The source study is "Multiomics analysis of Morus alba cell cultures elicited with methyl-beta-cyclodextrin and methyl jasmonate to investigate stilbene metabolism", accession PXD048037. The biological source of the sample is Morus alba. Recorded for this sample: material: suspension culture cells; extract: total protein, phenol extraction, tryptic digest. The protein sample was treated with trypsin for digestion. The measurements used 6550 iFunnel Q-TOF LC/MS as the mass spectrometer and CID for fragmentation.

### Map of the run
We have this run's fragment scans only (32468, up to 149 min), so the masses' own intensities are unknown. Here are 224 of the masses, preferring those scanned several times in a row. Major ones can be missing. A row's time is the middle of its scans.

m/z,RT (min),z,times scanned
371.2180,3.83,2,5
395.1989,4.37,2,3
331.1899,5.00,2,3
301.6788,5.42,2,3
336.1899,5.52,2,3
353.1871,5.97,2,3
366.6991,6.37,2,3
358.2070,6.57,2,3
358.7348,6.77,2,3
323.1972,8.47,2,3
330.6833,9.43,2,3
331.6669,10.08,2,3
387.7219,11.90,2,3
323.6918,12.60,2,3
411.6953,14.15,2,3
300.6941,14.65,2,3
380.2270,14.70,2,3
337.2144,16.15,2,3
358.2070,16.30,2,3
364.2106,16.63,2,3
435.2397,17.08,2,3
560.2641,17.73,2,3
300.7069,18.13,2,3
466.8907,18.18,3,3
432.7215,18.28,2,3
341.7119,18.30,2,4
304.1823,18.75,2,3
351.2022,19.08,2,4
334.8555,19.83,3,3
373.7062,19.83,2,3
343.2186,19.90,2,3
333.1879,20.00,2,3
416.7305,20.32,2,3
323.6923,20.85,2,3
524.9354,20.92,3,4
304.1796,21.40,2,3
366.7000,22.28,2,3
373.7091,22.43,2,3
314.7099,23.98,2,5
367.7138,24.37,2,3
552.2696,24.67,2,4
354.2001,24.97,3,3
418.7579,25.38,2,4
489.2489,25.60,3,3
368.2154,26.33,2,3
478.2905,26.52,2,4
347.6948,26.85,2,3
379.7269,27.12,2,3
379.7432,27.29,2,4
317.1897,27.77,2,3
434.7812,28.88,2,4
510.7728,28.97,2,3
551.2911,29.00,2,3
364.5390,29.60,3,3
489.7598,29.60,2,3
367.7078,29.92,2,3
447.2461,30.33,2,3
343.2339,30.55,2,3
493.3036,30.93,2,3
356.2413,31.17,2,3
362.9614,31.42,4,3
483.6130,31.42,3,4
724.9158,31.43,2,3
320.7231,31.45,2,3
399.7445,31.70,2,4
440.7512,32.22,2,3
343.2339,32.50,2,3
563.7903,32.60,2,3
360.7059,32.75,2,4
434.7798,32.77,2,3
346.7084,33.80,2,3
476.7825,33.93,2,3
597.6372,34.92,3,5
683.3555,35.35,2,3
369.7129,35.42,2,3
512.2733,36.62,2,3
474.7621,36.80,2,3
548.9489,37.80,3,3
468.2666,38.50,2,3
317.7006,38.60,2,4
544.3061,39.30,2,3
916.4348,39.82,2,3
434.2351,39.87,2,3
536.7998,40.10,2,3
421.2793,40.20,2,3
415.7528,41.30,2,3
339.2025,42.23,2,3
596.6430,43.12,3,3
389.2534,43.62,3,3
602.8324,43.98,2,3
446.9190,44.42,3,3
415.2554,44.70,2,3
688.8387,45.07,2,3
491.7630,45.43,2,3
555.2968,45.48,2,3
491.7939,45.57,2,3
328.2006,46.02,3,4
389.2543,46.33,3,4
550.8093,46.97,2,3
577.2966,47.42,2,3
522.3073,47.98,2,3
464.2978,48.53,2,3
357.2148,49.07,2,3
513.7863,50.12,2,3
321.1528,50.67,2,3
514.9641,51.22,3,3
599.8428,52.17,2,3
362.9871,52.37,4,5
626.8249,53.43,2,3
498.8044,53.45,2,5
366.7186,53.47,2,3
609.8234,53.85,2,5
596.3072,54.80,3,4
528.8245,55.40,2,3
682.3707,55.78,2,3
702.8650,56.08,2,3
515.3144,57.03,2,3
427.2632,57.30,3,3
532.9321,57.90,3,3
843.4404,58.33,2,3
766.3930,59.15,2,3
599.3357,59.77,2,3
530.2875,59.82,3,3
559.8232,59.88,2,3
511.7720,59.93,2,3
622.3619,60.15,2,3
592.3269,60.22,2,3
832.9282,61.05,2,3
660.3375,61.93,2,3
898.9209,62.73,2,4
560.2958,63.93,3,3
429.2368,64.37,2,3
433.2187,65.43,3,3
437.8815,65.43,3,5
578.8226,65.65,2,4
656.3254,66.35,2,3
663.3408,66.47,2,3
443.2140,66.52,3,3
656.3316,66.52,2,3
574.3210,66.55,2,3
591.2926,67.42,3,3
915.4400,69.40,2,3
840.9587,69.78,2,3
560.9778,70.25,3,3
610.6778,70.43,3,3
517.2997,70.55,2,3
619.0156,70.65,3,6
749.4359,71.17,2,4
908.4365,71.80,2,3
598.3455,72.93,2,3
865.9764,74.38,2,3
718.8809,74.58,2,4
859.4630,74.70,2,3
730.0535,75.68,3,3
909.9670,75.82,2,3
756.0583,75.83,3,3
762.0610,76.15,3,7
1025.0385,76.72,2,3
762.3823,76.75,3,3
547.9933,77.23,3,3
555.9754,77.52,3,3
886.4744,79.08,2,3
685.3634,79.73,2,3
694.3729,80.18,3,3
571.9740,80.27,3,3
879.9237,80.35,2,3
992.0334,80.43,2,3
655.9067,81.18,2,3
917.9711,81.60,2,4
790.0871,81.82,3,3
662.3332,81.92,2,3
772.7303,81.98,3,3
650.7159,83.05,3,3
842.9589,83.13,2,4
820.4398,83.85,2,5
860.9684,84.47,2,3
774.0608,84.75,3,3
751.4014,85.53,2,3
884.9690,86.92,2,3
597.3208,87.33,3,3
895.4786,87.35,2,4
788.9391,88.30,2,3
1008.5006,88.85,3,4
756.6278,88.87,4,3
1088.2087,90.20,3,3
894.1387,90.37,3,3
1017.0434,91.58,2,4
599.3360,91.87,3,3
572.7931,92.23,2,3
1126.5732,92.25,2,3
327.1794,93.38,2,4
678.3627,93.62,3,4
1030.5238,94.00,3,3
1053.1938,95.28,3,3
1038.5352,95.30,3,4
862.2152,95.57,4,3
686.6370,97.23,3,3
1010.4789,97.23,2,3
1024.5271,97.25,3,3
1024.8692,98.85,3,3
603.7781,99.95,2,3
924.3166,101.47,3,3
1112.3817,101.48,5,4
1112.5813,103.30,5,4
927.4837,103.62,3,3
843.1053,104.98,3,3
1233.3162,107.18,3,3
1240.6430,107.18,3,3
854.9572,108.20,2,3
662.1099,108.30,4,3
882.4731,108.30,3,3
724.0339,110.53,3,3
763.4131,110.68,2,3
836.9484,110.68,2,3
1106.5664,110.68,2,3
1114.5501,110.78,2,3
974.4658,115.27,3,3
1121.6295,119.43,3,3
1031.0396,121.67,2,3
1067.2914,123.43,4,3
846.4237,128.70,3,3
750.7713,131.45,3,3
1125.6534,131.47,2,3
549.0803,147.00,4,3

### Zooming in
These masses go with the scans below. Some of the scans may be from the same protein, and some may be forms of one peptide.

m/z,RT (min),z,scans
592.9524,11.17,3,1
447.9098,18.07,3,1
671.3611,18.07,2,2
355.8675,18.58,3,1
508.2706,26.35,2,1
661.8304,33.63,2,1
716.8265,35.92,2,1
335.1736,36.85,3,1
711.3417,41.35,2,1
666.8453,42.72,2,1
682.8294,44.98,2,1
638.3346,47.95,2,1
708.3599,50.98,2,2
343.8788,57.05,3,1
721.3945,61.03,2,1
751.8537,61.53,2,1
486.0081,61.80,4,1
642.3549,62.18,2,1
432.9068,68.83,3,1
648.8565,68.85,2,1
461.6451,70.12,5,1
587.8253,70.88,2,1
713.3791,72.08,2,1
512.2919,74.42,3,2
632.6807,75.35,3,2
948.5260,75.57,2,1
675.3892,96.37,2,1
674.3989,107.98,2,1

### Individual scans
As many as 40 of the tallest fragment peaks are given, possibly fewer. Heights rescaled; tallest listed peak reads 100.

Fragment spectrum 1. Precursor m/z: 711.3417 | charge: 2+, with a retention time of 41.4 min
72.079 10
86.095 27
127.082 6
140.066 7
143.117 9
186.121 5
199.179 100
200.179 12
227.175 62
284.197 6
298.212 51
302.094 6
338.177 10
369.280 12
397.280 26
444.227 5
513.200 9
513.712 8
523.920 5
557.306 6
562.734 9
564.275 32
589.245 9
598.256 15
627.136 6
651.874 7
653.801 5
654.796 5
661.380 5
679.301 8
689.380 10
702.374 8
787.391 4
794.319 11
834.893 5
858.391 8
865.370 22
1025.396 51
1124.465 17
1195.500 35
Candidate: IIAVC[+57.0215]ADDPEYR
Conf.: 99%
From: inorganic diphosphatase (L484_008915, W9RSX5, Morus notabilis)
Fragment assignments: 72.079 (imm. V); 86.095 (imm. L/I); 199.179 (a(2)); 227.175 (b(2)); 284.197 (internal IAV); 298.212 (b(3)); 338.177 (y(2)); 397.280 (b(4)); 444.227 (internal IAVC[+57.0215]); 513.200 (y(8)++); 557.306 (b(5)); 562.734 (y(9)++); 564.275 (y(4)); 589.245 (y(10)-H2O++); 598.256 (y(10)++); 654.796 (y(11)++); 679.301 (y(5)); 794.319 (y(6)); 858.391 (b(8)); 865.370 (y(7)); 1025.396 (y(8)); 1124.465 (y(9)); 1195.500 (y(10))

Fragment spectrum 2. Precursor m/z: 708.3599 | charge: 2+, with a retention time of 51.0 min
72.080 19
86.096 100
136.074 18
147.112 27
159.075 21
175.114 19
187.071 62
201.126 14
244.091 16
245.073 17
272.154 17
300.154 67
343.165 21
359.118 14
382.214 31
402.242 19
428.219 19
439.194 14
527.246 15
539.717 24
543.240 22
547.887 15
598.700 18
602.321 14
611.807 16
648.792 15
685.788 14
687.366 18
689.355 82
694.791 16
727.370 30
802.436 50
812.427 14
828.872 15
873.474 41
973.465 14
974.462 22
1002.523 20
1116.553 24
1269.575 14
Candidate: DALNEALSAEVQR
Conf.: 99%
From: Putative transcription factor PosF21 (L484_019401, W9SFG5, Morus notabilis)
Fragment assignments: 72.080 (imm. V); 86.096 (imm. L/I); 159.075 (a(2)); 187.071 (b(2)); 244.091 (internal NE); 272.154 (a(3)); 300.154 (b(3)); 402.242 (y(3)); 543.240 (b(5)); 602.321 (y(5)); 689.355 (y(6)); 727.370 (b(7)); 802.436 (y(7)); 873.474 (y(8)); 1002.523 (y(9)); 1116.553 (y(10))

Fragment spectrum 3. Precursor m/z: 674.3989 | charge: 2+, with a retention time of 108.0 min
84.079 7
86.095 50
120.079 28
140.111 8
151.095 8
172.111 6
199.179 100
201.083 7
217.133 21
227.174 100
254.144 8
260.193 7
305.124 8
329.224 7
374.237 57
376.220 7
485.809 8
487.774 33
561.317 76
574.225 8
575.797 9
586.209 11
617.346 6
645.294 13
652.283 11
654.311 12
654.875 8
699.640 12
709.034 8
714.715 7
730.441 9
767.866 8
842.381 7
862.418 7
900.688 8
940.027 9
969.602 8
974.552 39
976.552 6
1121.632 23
Candidate: no peptide assigned

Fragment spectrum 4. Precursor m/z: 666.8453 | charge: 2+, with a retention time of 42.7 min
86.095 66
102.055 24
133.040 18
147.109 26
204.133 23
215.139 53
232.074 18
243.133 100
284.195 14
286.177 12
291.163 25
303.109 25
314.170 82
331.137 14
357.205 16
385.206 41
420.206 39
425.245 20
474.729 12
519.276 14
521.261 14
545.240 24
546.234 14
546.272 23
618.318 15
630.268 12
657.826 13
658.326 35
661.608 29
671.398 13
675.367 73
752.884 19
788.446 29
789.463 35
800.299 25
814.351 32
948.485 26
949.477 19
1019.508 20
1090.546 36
Candidate: LEAAC[+57.0215]IGVVESGK
Conf.: 99%
From: Isocitrate dehydrogenase [NADP] (L484_007809, W9REQ0, Morus notabilis)
Fragment assignments: 86.095 (imm. L/I); 102.055 (imm. E); 204.133 (y(2)); 215.139 (a(2)); 232.074 (internal AC[+57.0215]); 243.133 (b(2)); 286.177 (a(3)); 291.163 (y(3)); 303.109 (internal AAC[+57.0215]); 314.170 (b(3)); 385.206 (b(4)); 420.206 (y(4)); 519.276 (y(5)); 545.240 (b(5)); 658.326 (b(6)); 675.367 (y(7)); 788.446 (y(8)); 948.485 (y(9)); 1019.508 (y(10)); 1090.546 (y(11))

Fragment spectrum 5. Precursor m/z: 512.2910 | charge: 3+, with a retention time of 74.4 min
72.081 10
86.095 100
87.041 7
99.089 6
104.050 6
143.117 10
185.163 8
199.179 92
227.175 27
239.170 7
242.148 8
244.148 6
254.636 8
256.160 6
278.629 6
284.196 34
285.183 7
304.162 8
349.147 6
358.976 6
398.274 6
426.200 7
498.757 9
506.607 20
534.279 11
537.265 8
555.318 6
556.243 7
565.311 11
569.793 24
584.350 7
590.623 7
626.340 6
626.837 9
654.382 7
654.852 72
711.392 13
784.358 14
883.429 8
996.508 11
Candidate: LLGLAALVEVHDER
Conf.: 99%
From: indole-3-glycerol-phosphate synthase (L484_004864, W9QFM4, Morus notabilis)
Fragment assignments: 72.081 (imm. V); 86.095 (imm. L/I); 199.179 (a(2)); 227.175 (b(2)); 242.148 (internal GLA); 278.629 (y(4)++); 284.196 (b(3)); 304.162 (y(2)); 498.757 (y(8)++); 506.607 (precursor-NH3+++); 534.279 (y(9)++); 556.243 (y(4)); 569.793 (y(10)++); 626.340 (y(11)++); 626.837 (y(11)++ iso1); 654.852 (y(12)++); 711.392 (y(13)++); 784.358 (y(6)); 883.429 (y(7)); 996.508 (y(8))

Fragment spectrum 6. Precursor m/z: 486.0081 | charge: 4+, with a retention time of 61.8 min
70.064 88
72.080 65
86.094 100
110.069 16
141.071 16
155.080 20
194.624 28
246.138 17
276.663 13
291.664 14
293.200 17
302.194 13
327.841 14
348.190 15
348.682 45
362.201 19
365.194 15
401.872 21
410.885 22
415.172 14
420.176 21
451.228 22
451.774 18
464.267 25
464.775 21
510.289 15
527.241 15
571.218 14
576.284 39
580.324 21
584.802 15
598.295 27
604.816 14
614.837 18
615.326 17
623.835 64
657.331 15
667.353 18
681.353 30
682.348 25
Candidate: RPPTGAPLHYVGPFEFR
Conf.: 90%
From: indole-3-glycerol-phosphate synthase (L484_004864, W9QFM4, Morus notabilis)
Fragment assignments: 70.064 (imm. P); 72.080 (imm. V); 86.094 (imm. L/I); 110.069 (imm. H); 155.080 (internal GP); 246.138 (b(5)-H2O++); 451.228 (y(3)); 464.267 (b(9)++); 576.284 (y(9)++); 580.324 (b(6)); 598.295 (y(4)); 614.837 (b(12)-H2O++); 615.326 (b(12)-NH3++); 623.835 (b(12)++); 667.353 (internal PLHYVG); 681.353 (y(11)++)

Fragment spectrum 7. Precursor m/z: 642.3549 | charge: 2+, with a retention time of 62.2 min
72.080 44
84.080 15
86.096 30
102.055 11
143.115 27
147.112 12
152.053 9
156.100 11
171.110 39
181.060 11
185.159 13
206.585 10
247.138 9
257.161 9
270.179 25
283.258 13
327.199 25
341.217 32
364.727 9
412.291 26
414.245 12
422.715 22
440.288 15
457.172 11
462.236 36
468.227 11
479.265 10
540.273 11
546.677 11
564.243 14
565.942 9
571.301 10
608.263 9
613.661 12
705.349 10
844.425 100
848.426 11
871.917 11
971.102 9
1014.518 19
Candidate: AVVGLPLGDPSMK
Conf.: 99%
From: phosphoribosylaminoimidazole carboxylase (L484_013335, W9RXT0, Morus notabilis)
Fragment assignments: 72.080 (imm. V); 84.080 (imm. K-NH3); 86.096 (imm. L/I); 143.115 (a(2)); 147.112 (y(1)); 171.110 (b(2)); 270.179 (b(3)); 327.199 (b(4)); 412.291 (a(5)); 422.715 (y(8)++); 440.288 (b(5)); 462.236 (y(4)); 479.265 (y(9)++); 844.425 (y(8)); 1014.518 (y(10))

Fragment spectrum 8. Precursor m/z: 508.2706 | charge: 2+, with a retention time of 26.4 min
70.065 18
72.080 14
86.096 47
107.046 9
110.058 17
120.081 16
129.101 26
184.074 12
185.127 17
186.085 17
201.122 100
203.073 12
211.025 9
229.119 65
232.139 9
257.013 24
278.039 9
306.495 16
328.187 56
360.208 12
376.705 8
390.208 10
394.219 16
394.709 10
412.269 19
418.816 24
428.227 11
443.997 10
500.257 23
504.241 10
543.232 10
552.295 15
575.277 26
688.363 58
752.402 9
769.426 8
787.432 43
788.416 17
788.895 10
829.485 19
Candidate: DIVLANENK
Conf.: 90%
From: Uncharacterized protein (L484_022663, W9QXW2, Morus notabilis)
Fragment assignments: 72.080 (imm. V); 86.096 (imm. L/I); 129.101 (y(1)-H2O); 185.127 (internal LA); 186.085 (internal AN); 201.122 (a(2)); 229.119 (b(2)); 328.187 (b(3)); 394.219 (y(7)++); 504.241 (y(4)); 575.277 (y(5)); 688.363 (y(6)); 769.426 (y(7)-H2O); 787.432 (y(7))

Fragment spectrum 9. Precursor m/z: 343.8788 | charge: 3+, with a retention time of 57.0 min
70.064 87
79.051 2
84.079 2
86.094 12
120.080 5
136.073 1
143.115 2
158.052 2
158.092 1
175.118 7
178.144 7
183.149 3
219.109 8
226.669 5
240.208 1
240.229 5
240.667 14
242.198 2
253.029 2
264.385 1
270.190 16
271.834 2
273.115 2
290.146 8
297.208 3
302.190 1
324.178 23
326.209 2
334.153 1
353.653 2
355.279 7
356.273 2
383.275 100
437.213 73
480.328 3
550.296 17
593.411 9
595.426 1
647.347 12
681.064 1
Candidate: RLIPLFDR
Conf.: 99%
From: Protein groES (L484_013551, W9R2W1, Morus notabilis)
Fragment assignments: 70.064 (imm. P); 86.094 (imm. L/I); 120.080 (imm. F); 158.092 (y(1)-NH3); 175.118 (y(1)); 219.109 (y(3)++); 240.667 (b(4)++); 242.198 (a(2)); 270.190 (b(2)); 273.115 (y(2)-NH3); 290.146 (y(2)); 297.208 (b(5)++); 324.178 (y(5)++); 355.279 (a(3)); 383.275 (b(3)); 437.213 (y(3)); 480.328 (b(4)); 550.296 (y(4)); 593.411 (b(5)); 647.347 (y(5))

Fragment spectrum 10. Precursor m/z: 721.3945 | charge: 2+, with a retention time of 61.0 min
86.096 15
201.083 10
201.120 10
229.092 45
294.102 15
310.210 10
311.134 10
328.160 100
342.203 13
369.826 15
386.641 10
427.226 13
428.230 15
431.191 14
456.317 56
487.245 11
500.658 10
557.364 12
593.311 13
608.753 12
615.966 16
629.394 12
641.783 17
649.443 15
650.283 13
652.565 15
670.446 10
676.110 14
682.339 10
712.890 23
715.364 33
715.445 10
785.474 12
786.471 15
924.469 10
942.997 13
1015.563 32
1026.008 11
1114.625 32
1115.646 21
Candidate: NNVVTEDLTPLVK
Conf.: 90%
From: Uncharacterized protein (L484_022663, W9QXW2, Morus notabilis)
Fragment assignments: 86.096 (imm. L/I); 229.092 (b(2)); 310.210 (internal PLV); 311.134 (b(3)-NH3); 328.160 (b(3)); 427.226 (b(4)); 456.317 (y(4)); 557.364 (y(5)); 670.446 (y(6)); 785.474 (y(7)); 1015.563 (y(9)); 1114.625 (y(10))

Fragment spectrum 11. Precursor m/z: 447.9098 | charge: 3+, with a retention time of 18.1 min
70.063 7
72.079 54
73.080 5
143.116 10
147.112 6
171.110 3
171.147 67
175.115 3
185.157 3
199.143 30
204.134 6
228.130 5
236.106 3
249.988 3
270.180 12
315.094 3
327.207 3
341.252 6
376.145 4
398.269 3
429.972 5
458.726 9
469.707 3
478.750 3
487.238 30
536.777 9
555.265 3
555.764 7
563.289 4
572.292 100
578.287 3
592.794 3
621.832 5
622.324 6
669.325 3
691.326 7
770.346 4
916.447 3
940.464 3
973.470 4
Candidate: VVAVGPGATDRDGK
Conf.: 99%
From: Protein groES (L484_013551, W9R2W1, Morus notabilis)
Fragment assignments: 70.063 (imm. P); 72.079 (imm. V); 147.112 (y(1)); 171.147 (a(2)); 199.143 (b(2)); 204.134 (y(2)); 270.180 (b(3)); 458.726 (y(9)++); 487.238 (y(10)++); 536.777 (y(11)++); 563.289 (y(12)-H2O++); 572.292 (y(12)++); 621.832 (y(13)++); 691.326 (y(6)); 916.447 (y(9)); 973.470 (y(10))

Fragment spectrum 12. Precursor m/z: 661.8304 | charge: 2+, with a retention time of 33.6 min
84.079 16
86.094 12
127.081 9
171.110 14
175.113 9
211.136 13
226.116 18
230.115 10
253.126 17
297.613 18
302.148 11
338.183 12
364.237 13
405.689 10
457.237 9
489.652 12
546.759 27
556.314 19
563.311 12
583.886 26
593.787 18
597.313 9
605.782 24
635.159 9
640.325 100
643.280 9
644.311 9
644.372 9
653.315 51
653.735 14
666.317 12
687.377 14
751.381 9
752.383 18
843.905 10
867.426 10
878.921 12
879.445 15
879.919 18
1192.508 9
Candidate: LGDK[+43.0058]DYHLYR
Conf.: 35%
From: Protein groES (L484_013551, W9R2W1, Morus notabilis), if the peptide is right
Fragment assignments: 86.094 (imm. L/I); 171.110 (b(2)); 338.183 (y(2)); 457.237 (b(4)); 653.315 (precursor-NH3++); 751.381 (y(5))

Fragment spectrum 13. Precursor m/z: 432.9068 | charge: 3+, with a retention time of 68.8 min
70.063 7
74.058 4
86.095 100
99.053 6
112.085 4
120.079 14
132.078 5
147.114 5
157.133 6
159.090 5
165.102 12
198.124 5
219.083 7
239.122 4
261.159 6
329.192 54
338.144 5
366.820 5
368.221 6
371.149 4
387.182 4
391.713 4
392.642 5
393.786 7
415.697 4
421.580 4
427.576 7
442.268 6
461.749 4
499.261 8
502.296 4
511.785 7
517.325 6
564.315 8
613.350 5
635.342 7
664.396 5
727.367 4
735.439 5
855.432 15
Candidate: AWQILDQIPGR
Conf.: 98%
From: alanine transaminase (L484_017993, W9RA79, Morus notabilis)
Fragment assignments: 70.063 (imm. P); 86.095 (imm. L/I); 159.090 (imm. W); 165.102 (y(3)++); 329.192 (y(3)); 499.261 (b(4)); 511.785 (y(9)-NH3++); 613.350 (y(10)++); 727.367 (b(6)); 855.432 (b(7))

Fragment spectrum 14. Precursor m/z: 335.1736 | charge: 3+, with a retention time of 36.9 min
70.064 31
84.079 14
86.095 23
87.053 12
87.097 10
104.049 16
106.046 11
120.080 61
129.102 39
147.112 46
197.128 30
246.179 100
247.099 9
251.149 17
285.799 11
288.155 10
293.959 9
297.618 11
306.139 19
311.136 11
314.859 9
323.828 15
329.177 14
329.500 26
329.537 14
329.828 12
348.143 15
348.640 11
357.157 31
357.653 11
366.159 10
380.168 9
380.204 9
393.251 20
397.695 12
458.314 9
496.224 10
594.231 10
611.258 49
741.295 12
Candidate: LHMNDFVK
Conf.: 99%
From: Gamma-glutamylcyclotransferase AIG2-like domain-containing protein (L484_019880, W9SY61, Morus notabilis)
Fragment assignments: 86.095 (imm. L/I); 120.080 (imm. F); 129.102 (y(1)-H2O); 147.112 (y(1)); 197.128 (y(3)++); 246.179 (y(2)); 251.149 (b(2)); 297.618 (b(5)-NH3++); 393.251 (y(3)); 594.231 (b(5)-NH3); 611.258 (b(5)); 741.295 (b(6)-NH3)

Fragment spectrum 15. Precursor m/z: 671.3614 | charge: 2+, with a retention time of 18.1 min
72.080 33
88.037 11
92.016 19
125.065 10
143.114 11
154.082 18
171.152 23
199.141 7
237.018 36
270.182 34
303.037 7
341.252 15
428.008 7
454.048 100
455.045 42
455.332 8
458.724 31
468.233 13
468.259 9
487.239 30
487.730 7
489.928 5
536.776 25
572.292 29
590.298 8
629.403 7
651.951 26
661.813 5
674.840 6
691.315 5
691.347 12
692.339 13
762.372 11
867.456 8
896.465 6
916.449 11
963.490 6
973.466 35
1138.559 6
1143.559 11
Same neutral mass as scan 11, in a different charge state and at about the same time. The peaks in common include that scan's b(2), b(3), y(9), y(9)++, y(10), y(10)++, y(11)++ and y(12)++.
Candidate: VVAVGPGATDRDGK
Conf.: 99%
From: Protein groES (L484_013551, W9R2W1, Morus notabilis)
Fragment assignments: 72.080 (imm. V); 171.152 (a(2)); 199.141 (b(2)); 270.182 (b(3)); 458.724 (y(9)++); 487.239 (y(10)++); 536.776 (y(11)++); 572.292 (y(12)++); 590.298 (y(5)); 691.347 (y(6)); 762.372 (y(7)); 867.456 (b(10)); 916.449 (y(9)); 973.466 (y(10)); 1143.559 (y(12))

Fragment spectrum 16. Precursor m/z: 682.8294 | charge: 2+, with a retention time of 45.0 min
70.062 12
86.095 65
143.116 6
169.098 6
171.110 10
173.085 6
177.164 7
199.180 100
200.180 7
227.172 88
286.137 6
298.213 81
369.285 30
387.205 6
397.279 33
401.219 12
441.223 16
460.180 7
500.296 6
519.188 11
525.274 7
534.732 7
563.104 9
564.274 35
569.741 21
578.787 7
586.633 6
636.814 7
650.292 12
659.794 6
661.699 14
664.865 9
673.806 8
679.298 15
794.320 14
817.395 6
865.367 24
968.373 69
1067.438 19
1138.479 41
Compared with scan 1, this peptide measures about 57.02 Da lighter. Shared peaks include scan 1's b(2), b(3), b(4), y(4), y(5), y(6) and y(7). Moved by the same mass, divided by the ion's charge: scan 1's y(8) to 968.373, y(9) to 1067.438, y(10) to 1138.479, y(10)++ to 569.741.
Candidate: IIAVCADDPEYR
Conf.: 99%
From: inorganic diphosphatase (L484_008915, W9RSX5, Morus notabilis)
Fragment assignments: 70.062 (imm. P); 86.095 (imm. L/I); 143.116 (internal AV-CO); 171.110 (internal AV); 199.180 (a(2)); 227.172 (b(2)); 298.213 (b(3)); 369.285 (a(4)); 387.205 (internal IAVC); 397.279 (b(4)); 500.296 (b(5)); 564.274 (y(4)); 569.741 (y(10)++); 679.298 (y(5)); 794.320 (y(6)); 865.367 (y(7)); 968.373 (y(8)); 1067.438 (y(9)); 1138.479 (y(10))

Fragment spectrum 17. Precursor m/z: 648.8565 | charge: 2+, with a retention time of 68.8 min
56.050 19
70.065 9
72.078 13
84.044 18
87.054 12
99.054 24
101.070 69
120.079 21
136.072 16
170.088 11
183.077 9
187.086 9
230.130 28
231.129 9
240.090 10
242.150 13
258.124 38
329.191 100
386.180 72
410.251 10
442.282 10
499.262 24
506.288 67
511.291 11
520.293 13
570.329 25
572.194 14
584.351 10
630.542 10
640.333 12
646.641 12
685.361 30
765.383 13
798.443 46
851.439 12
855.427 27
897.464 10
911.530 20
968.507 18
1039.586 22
Same neutral mass as scan 13, in a different charge state and at about the same time. Shared peaks include that scan's b(4), b(7) and y(3).
Candidate: AWQILDQIPGR
Conf.: 99%
From: alanine transaminase (L484_017993, W9RA79, Morus notabilis)
Fragment assignments: 70.065 (imm. P); 84.044 (imm. Q-NH3); 101.070 (imm. Q); 230.130 (a(2)); 242.150 (internal QI); 258.124 (b(2)); 329.191 (y(3)); 386.180 (b(3)); 442.282 (y(4)); 499.262 (b(4)); 511.291 (y(9)-H2O++); 520.293 (y(9)++); 570.329 (y(5)); 640.333 (precursor-NH3++); 685.361 (y(6)); 798.443 (y(7)); 855.427 (b(7)); 911.530 (y(8)); 968.507 (b(8)); 1039.586 (y(9))

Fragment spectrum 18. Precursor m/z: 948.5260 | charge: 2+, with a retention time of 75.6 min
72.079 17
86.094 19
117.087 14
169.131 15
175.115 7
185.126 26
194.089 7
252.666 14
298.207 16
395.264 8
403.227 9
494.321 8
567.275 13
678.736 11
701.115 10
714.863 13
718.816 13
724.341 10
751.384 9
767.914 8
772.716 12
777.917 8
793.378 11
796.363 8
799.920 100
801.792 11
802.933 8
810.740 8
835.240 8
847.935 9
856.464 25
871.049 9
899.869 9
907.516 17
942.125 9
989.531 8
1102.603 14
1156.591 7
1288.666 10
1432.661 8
Candidate: AILPVNGEISVDSVVVER
Conf.: 90%
From: Protein TolB (L484_013388, W9R9L9, Morus notabilis)
Fragment assignments: 72.079 (imm. V); 86.094 (imm. L/I); 175.115 (y(1)); 185.126 (b(2)); 298.207 (b(3)); 395.264 (b(4)); 403.227 (y(3)); 494.321 (b(5)); 751.384 (y(14)++); 799.920 (y(15)++); 847.935 (y(16)-NH3++); 856.464 (y(16)++); 907.516 (b(9)); 989.531 (y(9)); 1102.603 (y(10)); 1288.666 (y(12))

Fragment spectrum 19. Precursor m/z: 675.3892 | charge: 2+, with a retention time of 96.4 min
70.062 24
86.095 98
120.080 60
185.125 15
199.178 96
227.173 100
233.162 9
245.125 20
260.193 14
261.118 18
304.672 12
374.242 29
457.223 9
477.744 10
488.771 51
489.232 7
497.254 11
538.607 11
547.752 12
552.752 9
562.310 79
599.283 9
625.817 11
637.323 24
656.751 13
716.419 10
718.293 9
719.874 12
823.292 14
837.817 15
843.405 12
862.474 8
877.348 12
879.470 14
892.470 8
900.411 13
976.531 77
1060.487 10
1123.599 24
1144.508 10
Candidate: LIFPYLDLDIK
Conf.: 99%
From: a variant or close relative of Isocitrate dehydrogenase [NADP] (L484_007809, W9REQ0, Morus notabilis)
Fragment assignments: 70.062 (imm. P); 86.095 (imm. L/I); 120.080 (imm. F); 199.178 (a(2)); 227.173 (b(2)); 260.193 (y(2)); 374.242 (b(3)); 488.771 (y(8)++); 489.232 (internal PYLD); 562.310 (y(9)++); 716.419 (y(6)); 862.474 (b(7)); 879.470 (y(7)); 976.531 (y(8)); 1123.599 (y(9))

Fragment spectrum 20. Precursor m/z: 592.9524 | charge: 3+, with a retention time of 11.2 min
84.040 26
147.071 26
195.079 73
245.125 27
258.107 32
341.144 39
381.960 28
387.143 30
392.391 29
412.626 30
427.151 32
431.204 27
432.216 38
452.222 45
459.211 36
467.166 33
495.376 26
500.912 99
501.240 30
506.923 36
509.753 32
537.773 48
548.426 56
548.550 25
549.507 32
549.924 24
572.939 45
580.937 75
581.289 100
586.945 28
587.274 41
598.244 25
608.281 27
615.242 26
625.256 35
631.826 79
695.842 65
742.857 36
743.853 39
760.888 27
Candidate: no reliable match

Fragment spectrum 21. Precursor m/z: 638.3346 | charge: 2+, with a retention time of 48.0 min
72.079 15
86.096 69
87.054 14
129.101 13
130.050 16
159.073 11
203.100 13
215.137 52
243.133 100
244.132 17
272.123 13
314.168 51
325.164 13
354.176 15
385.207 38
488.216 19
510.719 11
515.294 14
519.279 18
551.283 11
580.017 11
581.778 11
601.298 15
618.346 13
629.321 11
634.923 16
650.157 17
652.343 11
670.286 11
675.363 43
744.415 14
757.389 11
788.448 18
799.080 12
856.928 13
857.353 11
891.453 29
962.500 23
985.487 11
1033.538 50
Compared with scan 4, the neutral mass is about 57.02 Da lighter. The peaks in common include that scan's b(2), b(3), b(4), y(5), y(7) and y(8). Shifted by that mass: that scan's b(5) to 488.216, b(6) to 601.298, y(9) to 891.453, y(10) to 962.500, y(11) to 1033.538.
Candidate: LEAACIGVVESGK
Conf.: 99%
From: Isocitrate dehydrogenase [NADP] (L484_007809, W9REQ0, Morus notabilis)
Fragment assignments: 72.079 (imm. V); 86.096 (imm. L/I); 129.101 (y(1)-H2O); 215.137 (a(2)); 243.133 (b(2)); 272.123 (internal EAA); 314.168 (b(3)); 385.207 (b(4)); 488.216 (b(5)); 519.279 (y(5)); 601.298 (b(6)); 618.346 (y(6)); 629.321 (precursor-H2O++); 675.363 (y(7)); 757.389 (b(8)); 788.448 (y(8)); 891.453 (y(9)); 962.500 (y(10)); 985.487 (b(10)); 1033.538 (y(11))

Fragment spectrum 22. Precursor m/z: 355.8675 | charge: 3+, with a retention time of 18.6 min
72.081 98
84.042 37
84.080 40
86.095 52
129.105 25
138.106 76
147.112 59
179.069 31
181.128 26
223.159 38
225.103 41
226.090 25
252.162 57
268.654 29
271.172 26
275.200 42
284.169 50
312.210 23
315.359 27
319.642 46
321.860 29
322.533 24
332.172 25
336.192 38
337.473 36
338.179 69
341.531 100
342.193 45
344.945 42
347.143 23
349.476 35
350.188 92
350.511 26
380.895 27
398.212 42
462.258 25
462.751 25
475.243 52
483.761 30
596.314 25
Candidate: VK[+43.0058]YELDKK
Conf.: 85%
From: inorganic diphosphatase (L484_008915, W9RSX5, Morus notabilis)
Fragment assignments: 72.081 (imm. V); 84.080 (imm. K-NH3); 86.095 (imm. L/I); 138.106 (y(2)++); 147.112 (y(1)); 252.162 (y(4)++); 271.172 (b(2)); 275.200 (y(2)); 350.188 (precursor-NH3+++); 398.212 (y(6)++); 475.243 (y(7)-NH3++); 483.761 (y(7)++)

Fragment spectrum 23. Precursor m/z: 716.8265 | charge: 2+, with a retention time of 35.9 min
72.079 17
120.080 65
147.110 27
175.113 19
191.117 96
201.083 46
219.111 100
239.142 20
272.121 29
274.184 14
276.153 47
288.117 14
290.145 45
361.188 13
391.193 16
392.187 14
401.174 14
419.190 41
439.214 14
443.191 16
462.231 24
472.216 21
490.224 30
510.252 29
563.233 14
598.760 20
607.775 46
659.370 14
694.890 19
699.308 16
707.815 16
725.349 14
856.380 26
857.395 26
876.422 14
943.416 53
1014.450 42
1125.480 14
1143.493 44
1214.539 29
Candidate: no confident match

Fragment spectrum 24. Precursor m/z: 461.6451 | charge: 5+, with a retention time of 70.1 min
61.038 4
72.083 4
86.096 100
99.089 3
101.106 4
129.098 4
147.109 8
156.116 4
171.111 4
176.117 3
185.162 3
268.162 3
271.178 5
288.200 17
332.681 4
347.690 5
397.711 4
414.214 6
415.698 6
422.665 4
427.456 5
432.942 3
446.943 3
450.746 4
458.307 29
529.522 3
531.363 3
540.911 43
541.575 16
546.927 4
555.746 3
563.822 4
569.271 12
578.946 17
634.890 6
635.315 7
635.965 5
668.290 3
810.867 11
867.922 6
Candidate: LGDKDYHLYREDDILGILR
Conf.: 90%
From: Protein groES (L484_013551, W9R2W1, Morus notabilis)
Fragment assignments: 86.096 (imm. L/I); 101.106 (imm. K); 171.111 (b(2)); 271.178 (y(2)-NH3); 288.200 (y(2)); 414.214 (internal YHL); 458.307 (y(4)); 540.911 (b(13)+++); 635.315 (b(16)+++); 810.867 (b(13)++)

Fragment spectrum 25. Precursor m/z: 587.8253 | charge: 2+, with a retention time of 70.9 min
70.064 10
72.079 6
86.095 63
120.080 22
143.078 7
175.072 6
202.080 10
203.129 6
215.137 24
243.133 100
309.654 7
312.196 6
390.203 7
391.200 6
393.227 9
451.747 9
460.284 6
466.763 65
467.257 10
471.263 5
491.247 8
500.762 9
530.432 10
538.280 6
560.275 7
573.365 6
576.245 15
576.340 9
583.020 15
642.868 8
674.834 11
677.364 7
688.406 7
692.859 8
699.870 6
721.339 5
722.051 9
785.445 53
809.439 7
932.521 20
Candidate: IEFPDISVVR
Conf.: 98%
From: C2 domain-containing protein (L484_001485, W9R3I4, Morus notabilis)
Fragment assignments: 70.064 (imm. P); 72.079 (imm. V); 86.095 (imm. L/I); 120.080 (imm. F); 215.137 (a(2)); 243.133 (b(2)); 390.203 (b(3)); 393.227 (y(7)++); 460.284 (y(4)); 466.763 (y(8)++); 573.365 (y(5)); 688.406 (y(6)); 785.445 (y(7)); 932.521 (y(8))

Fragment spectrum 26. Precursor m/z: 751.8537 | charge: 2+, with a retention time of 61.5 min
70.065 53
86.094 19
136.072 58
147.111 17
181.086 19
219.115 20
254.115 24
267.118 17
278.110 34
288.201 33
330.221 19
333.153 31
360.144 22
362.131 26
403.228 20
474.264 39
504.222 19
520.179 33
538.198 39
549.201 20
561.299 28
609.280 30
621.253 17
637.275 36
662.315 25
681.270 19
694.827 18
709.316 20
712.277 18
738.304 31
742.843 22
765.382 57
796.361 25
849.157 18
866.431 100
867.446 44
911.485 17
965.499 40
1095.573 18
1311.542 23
Candidate: GGYMEVTGFSADIR
Conf.: 99%
From: alanine transaminase (L484_017993, W9RA79, Morus notabilis)
Fragment assignments: 86.094 (imm. L/I); 136.072 (imm. Y); 278.110 (b(3)); 288.201 (y(2)); 403.228 (y(3)); 474.264 (y(4)); 520.179 (b(5)-H2O); 538.198 (b(5)); 561.299 (y(5)); 694.827 (y(12)++); 738.304 (b(7)); 742.843 (precursor-H2O++); 765.382 (y(7)); 866.431 (y(8)); 965.499 (y(9))

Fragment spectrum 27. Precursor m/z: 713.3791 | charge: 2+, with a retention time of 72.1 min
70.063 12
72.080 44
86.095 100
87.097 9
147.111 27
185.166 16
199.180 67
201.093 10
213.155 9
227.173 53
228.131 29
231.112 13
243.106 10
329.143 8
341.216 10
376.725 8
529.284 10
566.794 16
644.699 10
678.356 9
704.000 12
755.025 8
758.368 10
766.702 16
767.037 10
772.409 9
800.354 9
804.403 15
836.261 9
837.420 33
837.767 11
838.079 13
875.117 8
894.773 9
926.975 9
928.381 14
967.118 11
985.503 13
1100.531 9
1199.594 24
Candidate: LIVDNISYDFVK
Conf.: 90%
From: Core domain-containing protein (L484_015391, W9RNX2, Morus notabilis)
Fragment assignments: 72.080 (imm. V); 86.095 (imm. L/I); 147.111 (y(1)); 199.180 (a(2)); 227.173 (b(2)); 329.143 (internal VDN); 758.368 (y(6)); 985.503 (y(8)); 1100.531 (y(9)); 1199.594 (y(10))

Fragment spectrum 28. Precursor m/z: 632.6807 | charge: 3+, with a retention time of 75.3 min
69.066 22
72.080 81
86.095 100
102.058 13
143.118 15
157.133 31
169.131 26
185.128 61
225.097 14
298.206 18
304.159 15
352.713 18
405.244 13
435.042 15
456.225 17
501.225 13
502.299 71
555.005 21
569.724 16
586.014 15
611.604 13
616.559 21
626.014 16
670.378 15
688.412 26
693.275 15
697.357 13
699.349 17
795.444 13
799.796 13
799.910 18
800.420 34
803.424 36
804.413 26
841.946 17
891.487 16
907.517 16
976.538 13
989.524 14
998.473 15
Same neutral mass as scan 18, in a different charge state and at about the same time. The peaks in common include that scan's b(2), b(9), y(9) and y(15)++.
Candidate: AILPVNGEISVDSVVVER
Conf.: 90%
From: Protein TolB (L484_013388, W9R9L9, Morus notabilis)
Fragment assignments: 72.080 (imm. V); 86.095 (imm. L/I); 157.133 (a(2)); 185.128 (b(2)); 304.159 (y(2)); 502.299 (y(4)); 670.378 (y(6)-H2O); 688.412 (y(6)); 799.910 (y(15)++); 803.424 (y(7)); 907.517 (b(9)); 976.538 (b(10)-H2O); 989.524 (y(9))

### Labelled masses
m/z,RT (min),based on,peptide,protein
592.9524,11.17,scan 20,unassigned,-
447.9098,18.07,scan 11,VVAVGPGATDRDGK,Protein groES (W9R2W1)
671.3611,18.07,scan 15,VVAVGPGATDRDGK,Protein groES (W9R2W1)
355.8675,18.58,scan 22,VK[+43.0058]YELDKK,inorganic diphosphatase (W9RSX5)
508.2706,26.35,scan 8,DIVLANENK,Uncharacterized protein (W9QXW2)
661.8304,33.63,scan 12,LGDK[+43.0058]DYHLYR (only a guess),"Protein groES (W9R2W1), if the peptide is right"
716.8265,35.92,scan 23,unassigned,-
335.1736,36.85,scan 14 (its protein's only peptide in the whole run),LHMNDFVK,Gamma-glutamylcyclotransferase AIG2-like domain-containing protein (W9SY61) (rests on one peptide)
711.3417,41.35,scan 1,IIAVC[+57.0215]ADDPEYR,inorganic diphosphatase (W9RSX5)
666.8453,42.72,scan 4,LEAAC[+57.0215]IGVVESGK,Isocitrate dehydrogenase [NADP] (W9REQ0)
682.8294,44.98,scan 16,IIAVCADDPEYR,inorganic diphosphatase (W9RSX5)
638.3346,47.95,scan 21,LEAACIGVVESGK,Isocitrate dehydrogenase [NADP] (W9REQ0)
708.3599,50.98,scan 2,DALNEALSAEVQR,Putative transcription factor PosF21 (W9SFG5)
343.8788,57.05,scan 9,RLIPLFDR,Protein groES (W9R2W1)
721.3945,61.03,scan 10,NNVVTEDLTPLVK,Uncharacterized protein (W9QXW2)
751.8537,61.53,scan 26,GGYMEVTGFSADIR,alanine transaminase (W9RA79)
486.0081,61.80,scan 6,RPPTGAPLHYVGPFEFR,indole-3-glycerol-phosphate synthase (W9QFM4)
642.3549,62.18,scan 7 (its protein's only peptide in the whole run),AVVGLPLGDPSMK,phosphoribosylaminoimidazole carboxylase (W9RXT0) (rests on one peptide)
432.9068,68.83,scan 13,AWQILDQIPGR,alanine transaminase (W9RA79)
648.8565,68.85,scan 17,AWQILDQIPGR,alanine transaminase (W9RA79)
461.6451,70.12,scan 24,LGDKDYHLYREDDILGILR,Protein groES (W9R2W1)
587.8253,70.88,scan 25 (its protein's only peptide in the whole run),IEFPDISVVR,C2 domain-containing protein (W9R3I4) (rests on one peptide)
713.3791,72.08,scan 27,LIVDNISYDFVK,Core domain-containing protein (W9RNX2)
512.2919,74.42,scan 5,LLGLAALVEVHDER,indole-3-glycerol-phosphate synthase (W9QFM4)
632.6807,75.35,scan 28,AILPVNGEISVDSVVVER,Protein TolB (W9R9L9)
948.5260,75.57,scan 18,AILPVNGEISVDSVVVER,Protein TolB (W9R9L9)
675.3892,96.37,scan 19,LIFPYLDLDIK,a variant or close relative of Isocitrate dehydrogenase [NADP] (W9REQ0)
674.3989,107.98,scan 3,unassigned,-

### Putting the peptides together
- Scans 1, 16 and 22: 2 peptides of inorganic diphosphatase (L484_008915, W9RSX5, Morus notabilis). These scans cover residues 121-128 and 198-209 of its 272 residues.
- Scans 4, 19 and 21: 2 peptides of Isocitrate dehydrogenase [NADP] (L484_007809, W9REQ0, Morus notabilis) or of its close relatives.
- Scans 5 and 6: 2 peptides of indole-3-glycerol-phosphate synthase (L484_004864, W9QFM4, Morus notabilis). These scans cover residues 95-111 and 282-295 of its 394 residues.
- Scans 8 and 10: 2 peptides of Uncharacterized protein (L484_022663, W9QXW2, Morus notabilis). These scans cover residues 354-366 and 456-464 of its 852 residues.
- Scans 9, 11, 15 and 24: 3 peptides of Protein groES (L484_013551, W9R2W1, Morus notabilis). These scans cover residues 4-11, 41-54 and 78-96 of its 97 residues. Scan 12 may belong here too.
- Scans 13, 17 and 26: 2 peptides of alanine transaminase (L484_017993, W9RA79, Morus notabilis). These scans cover residues 152-162 and 364-377 of its 537 residues.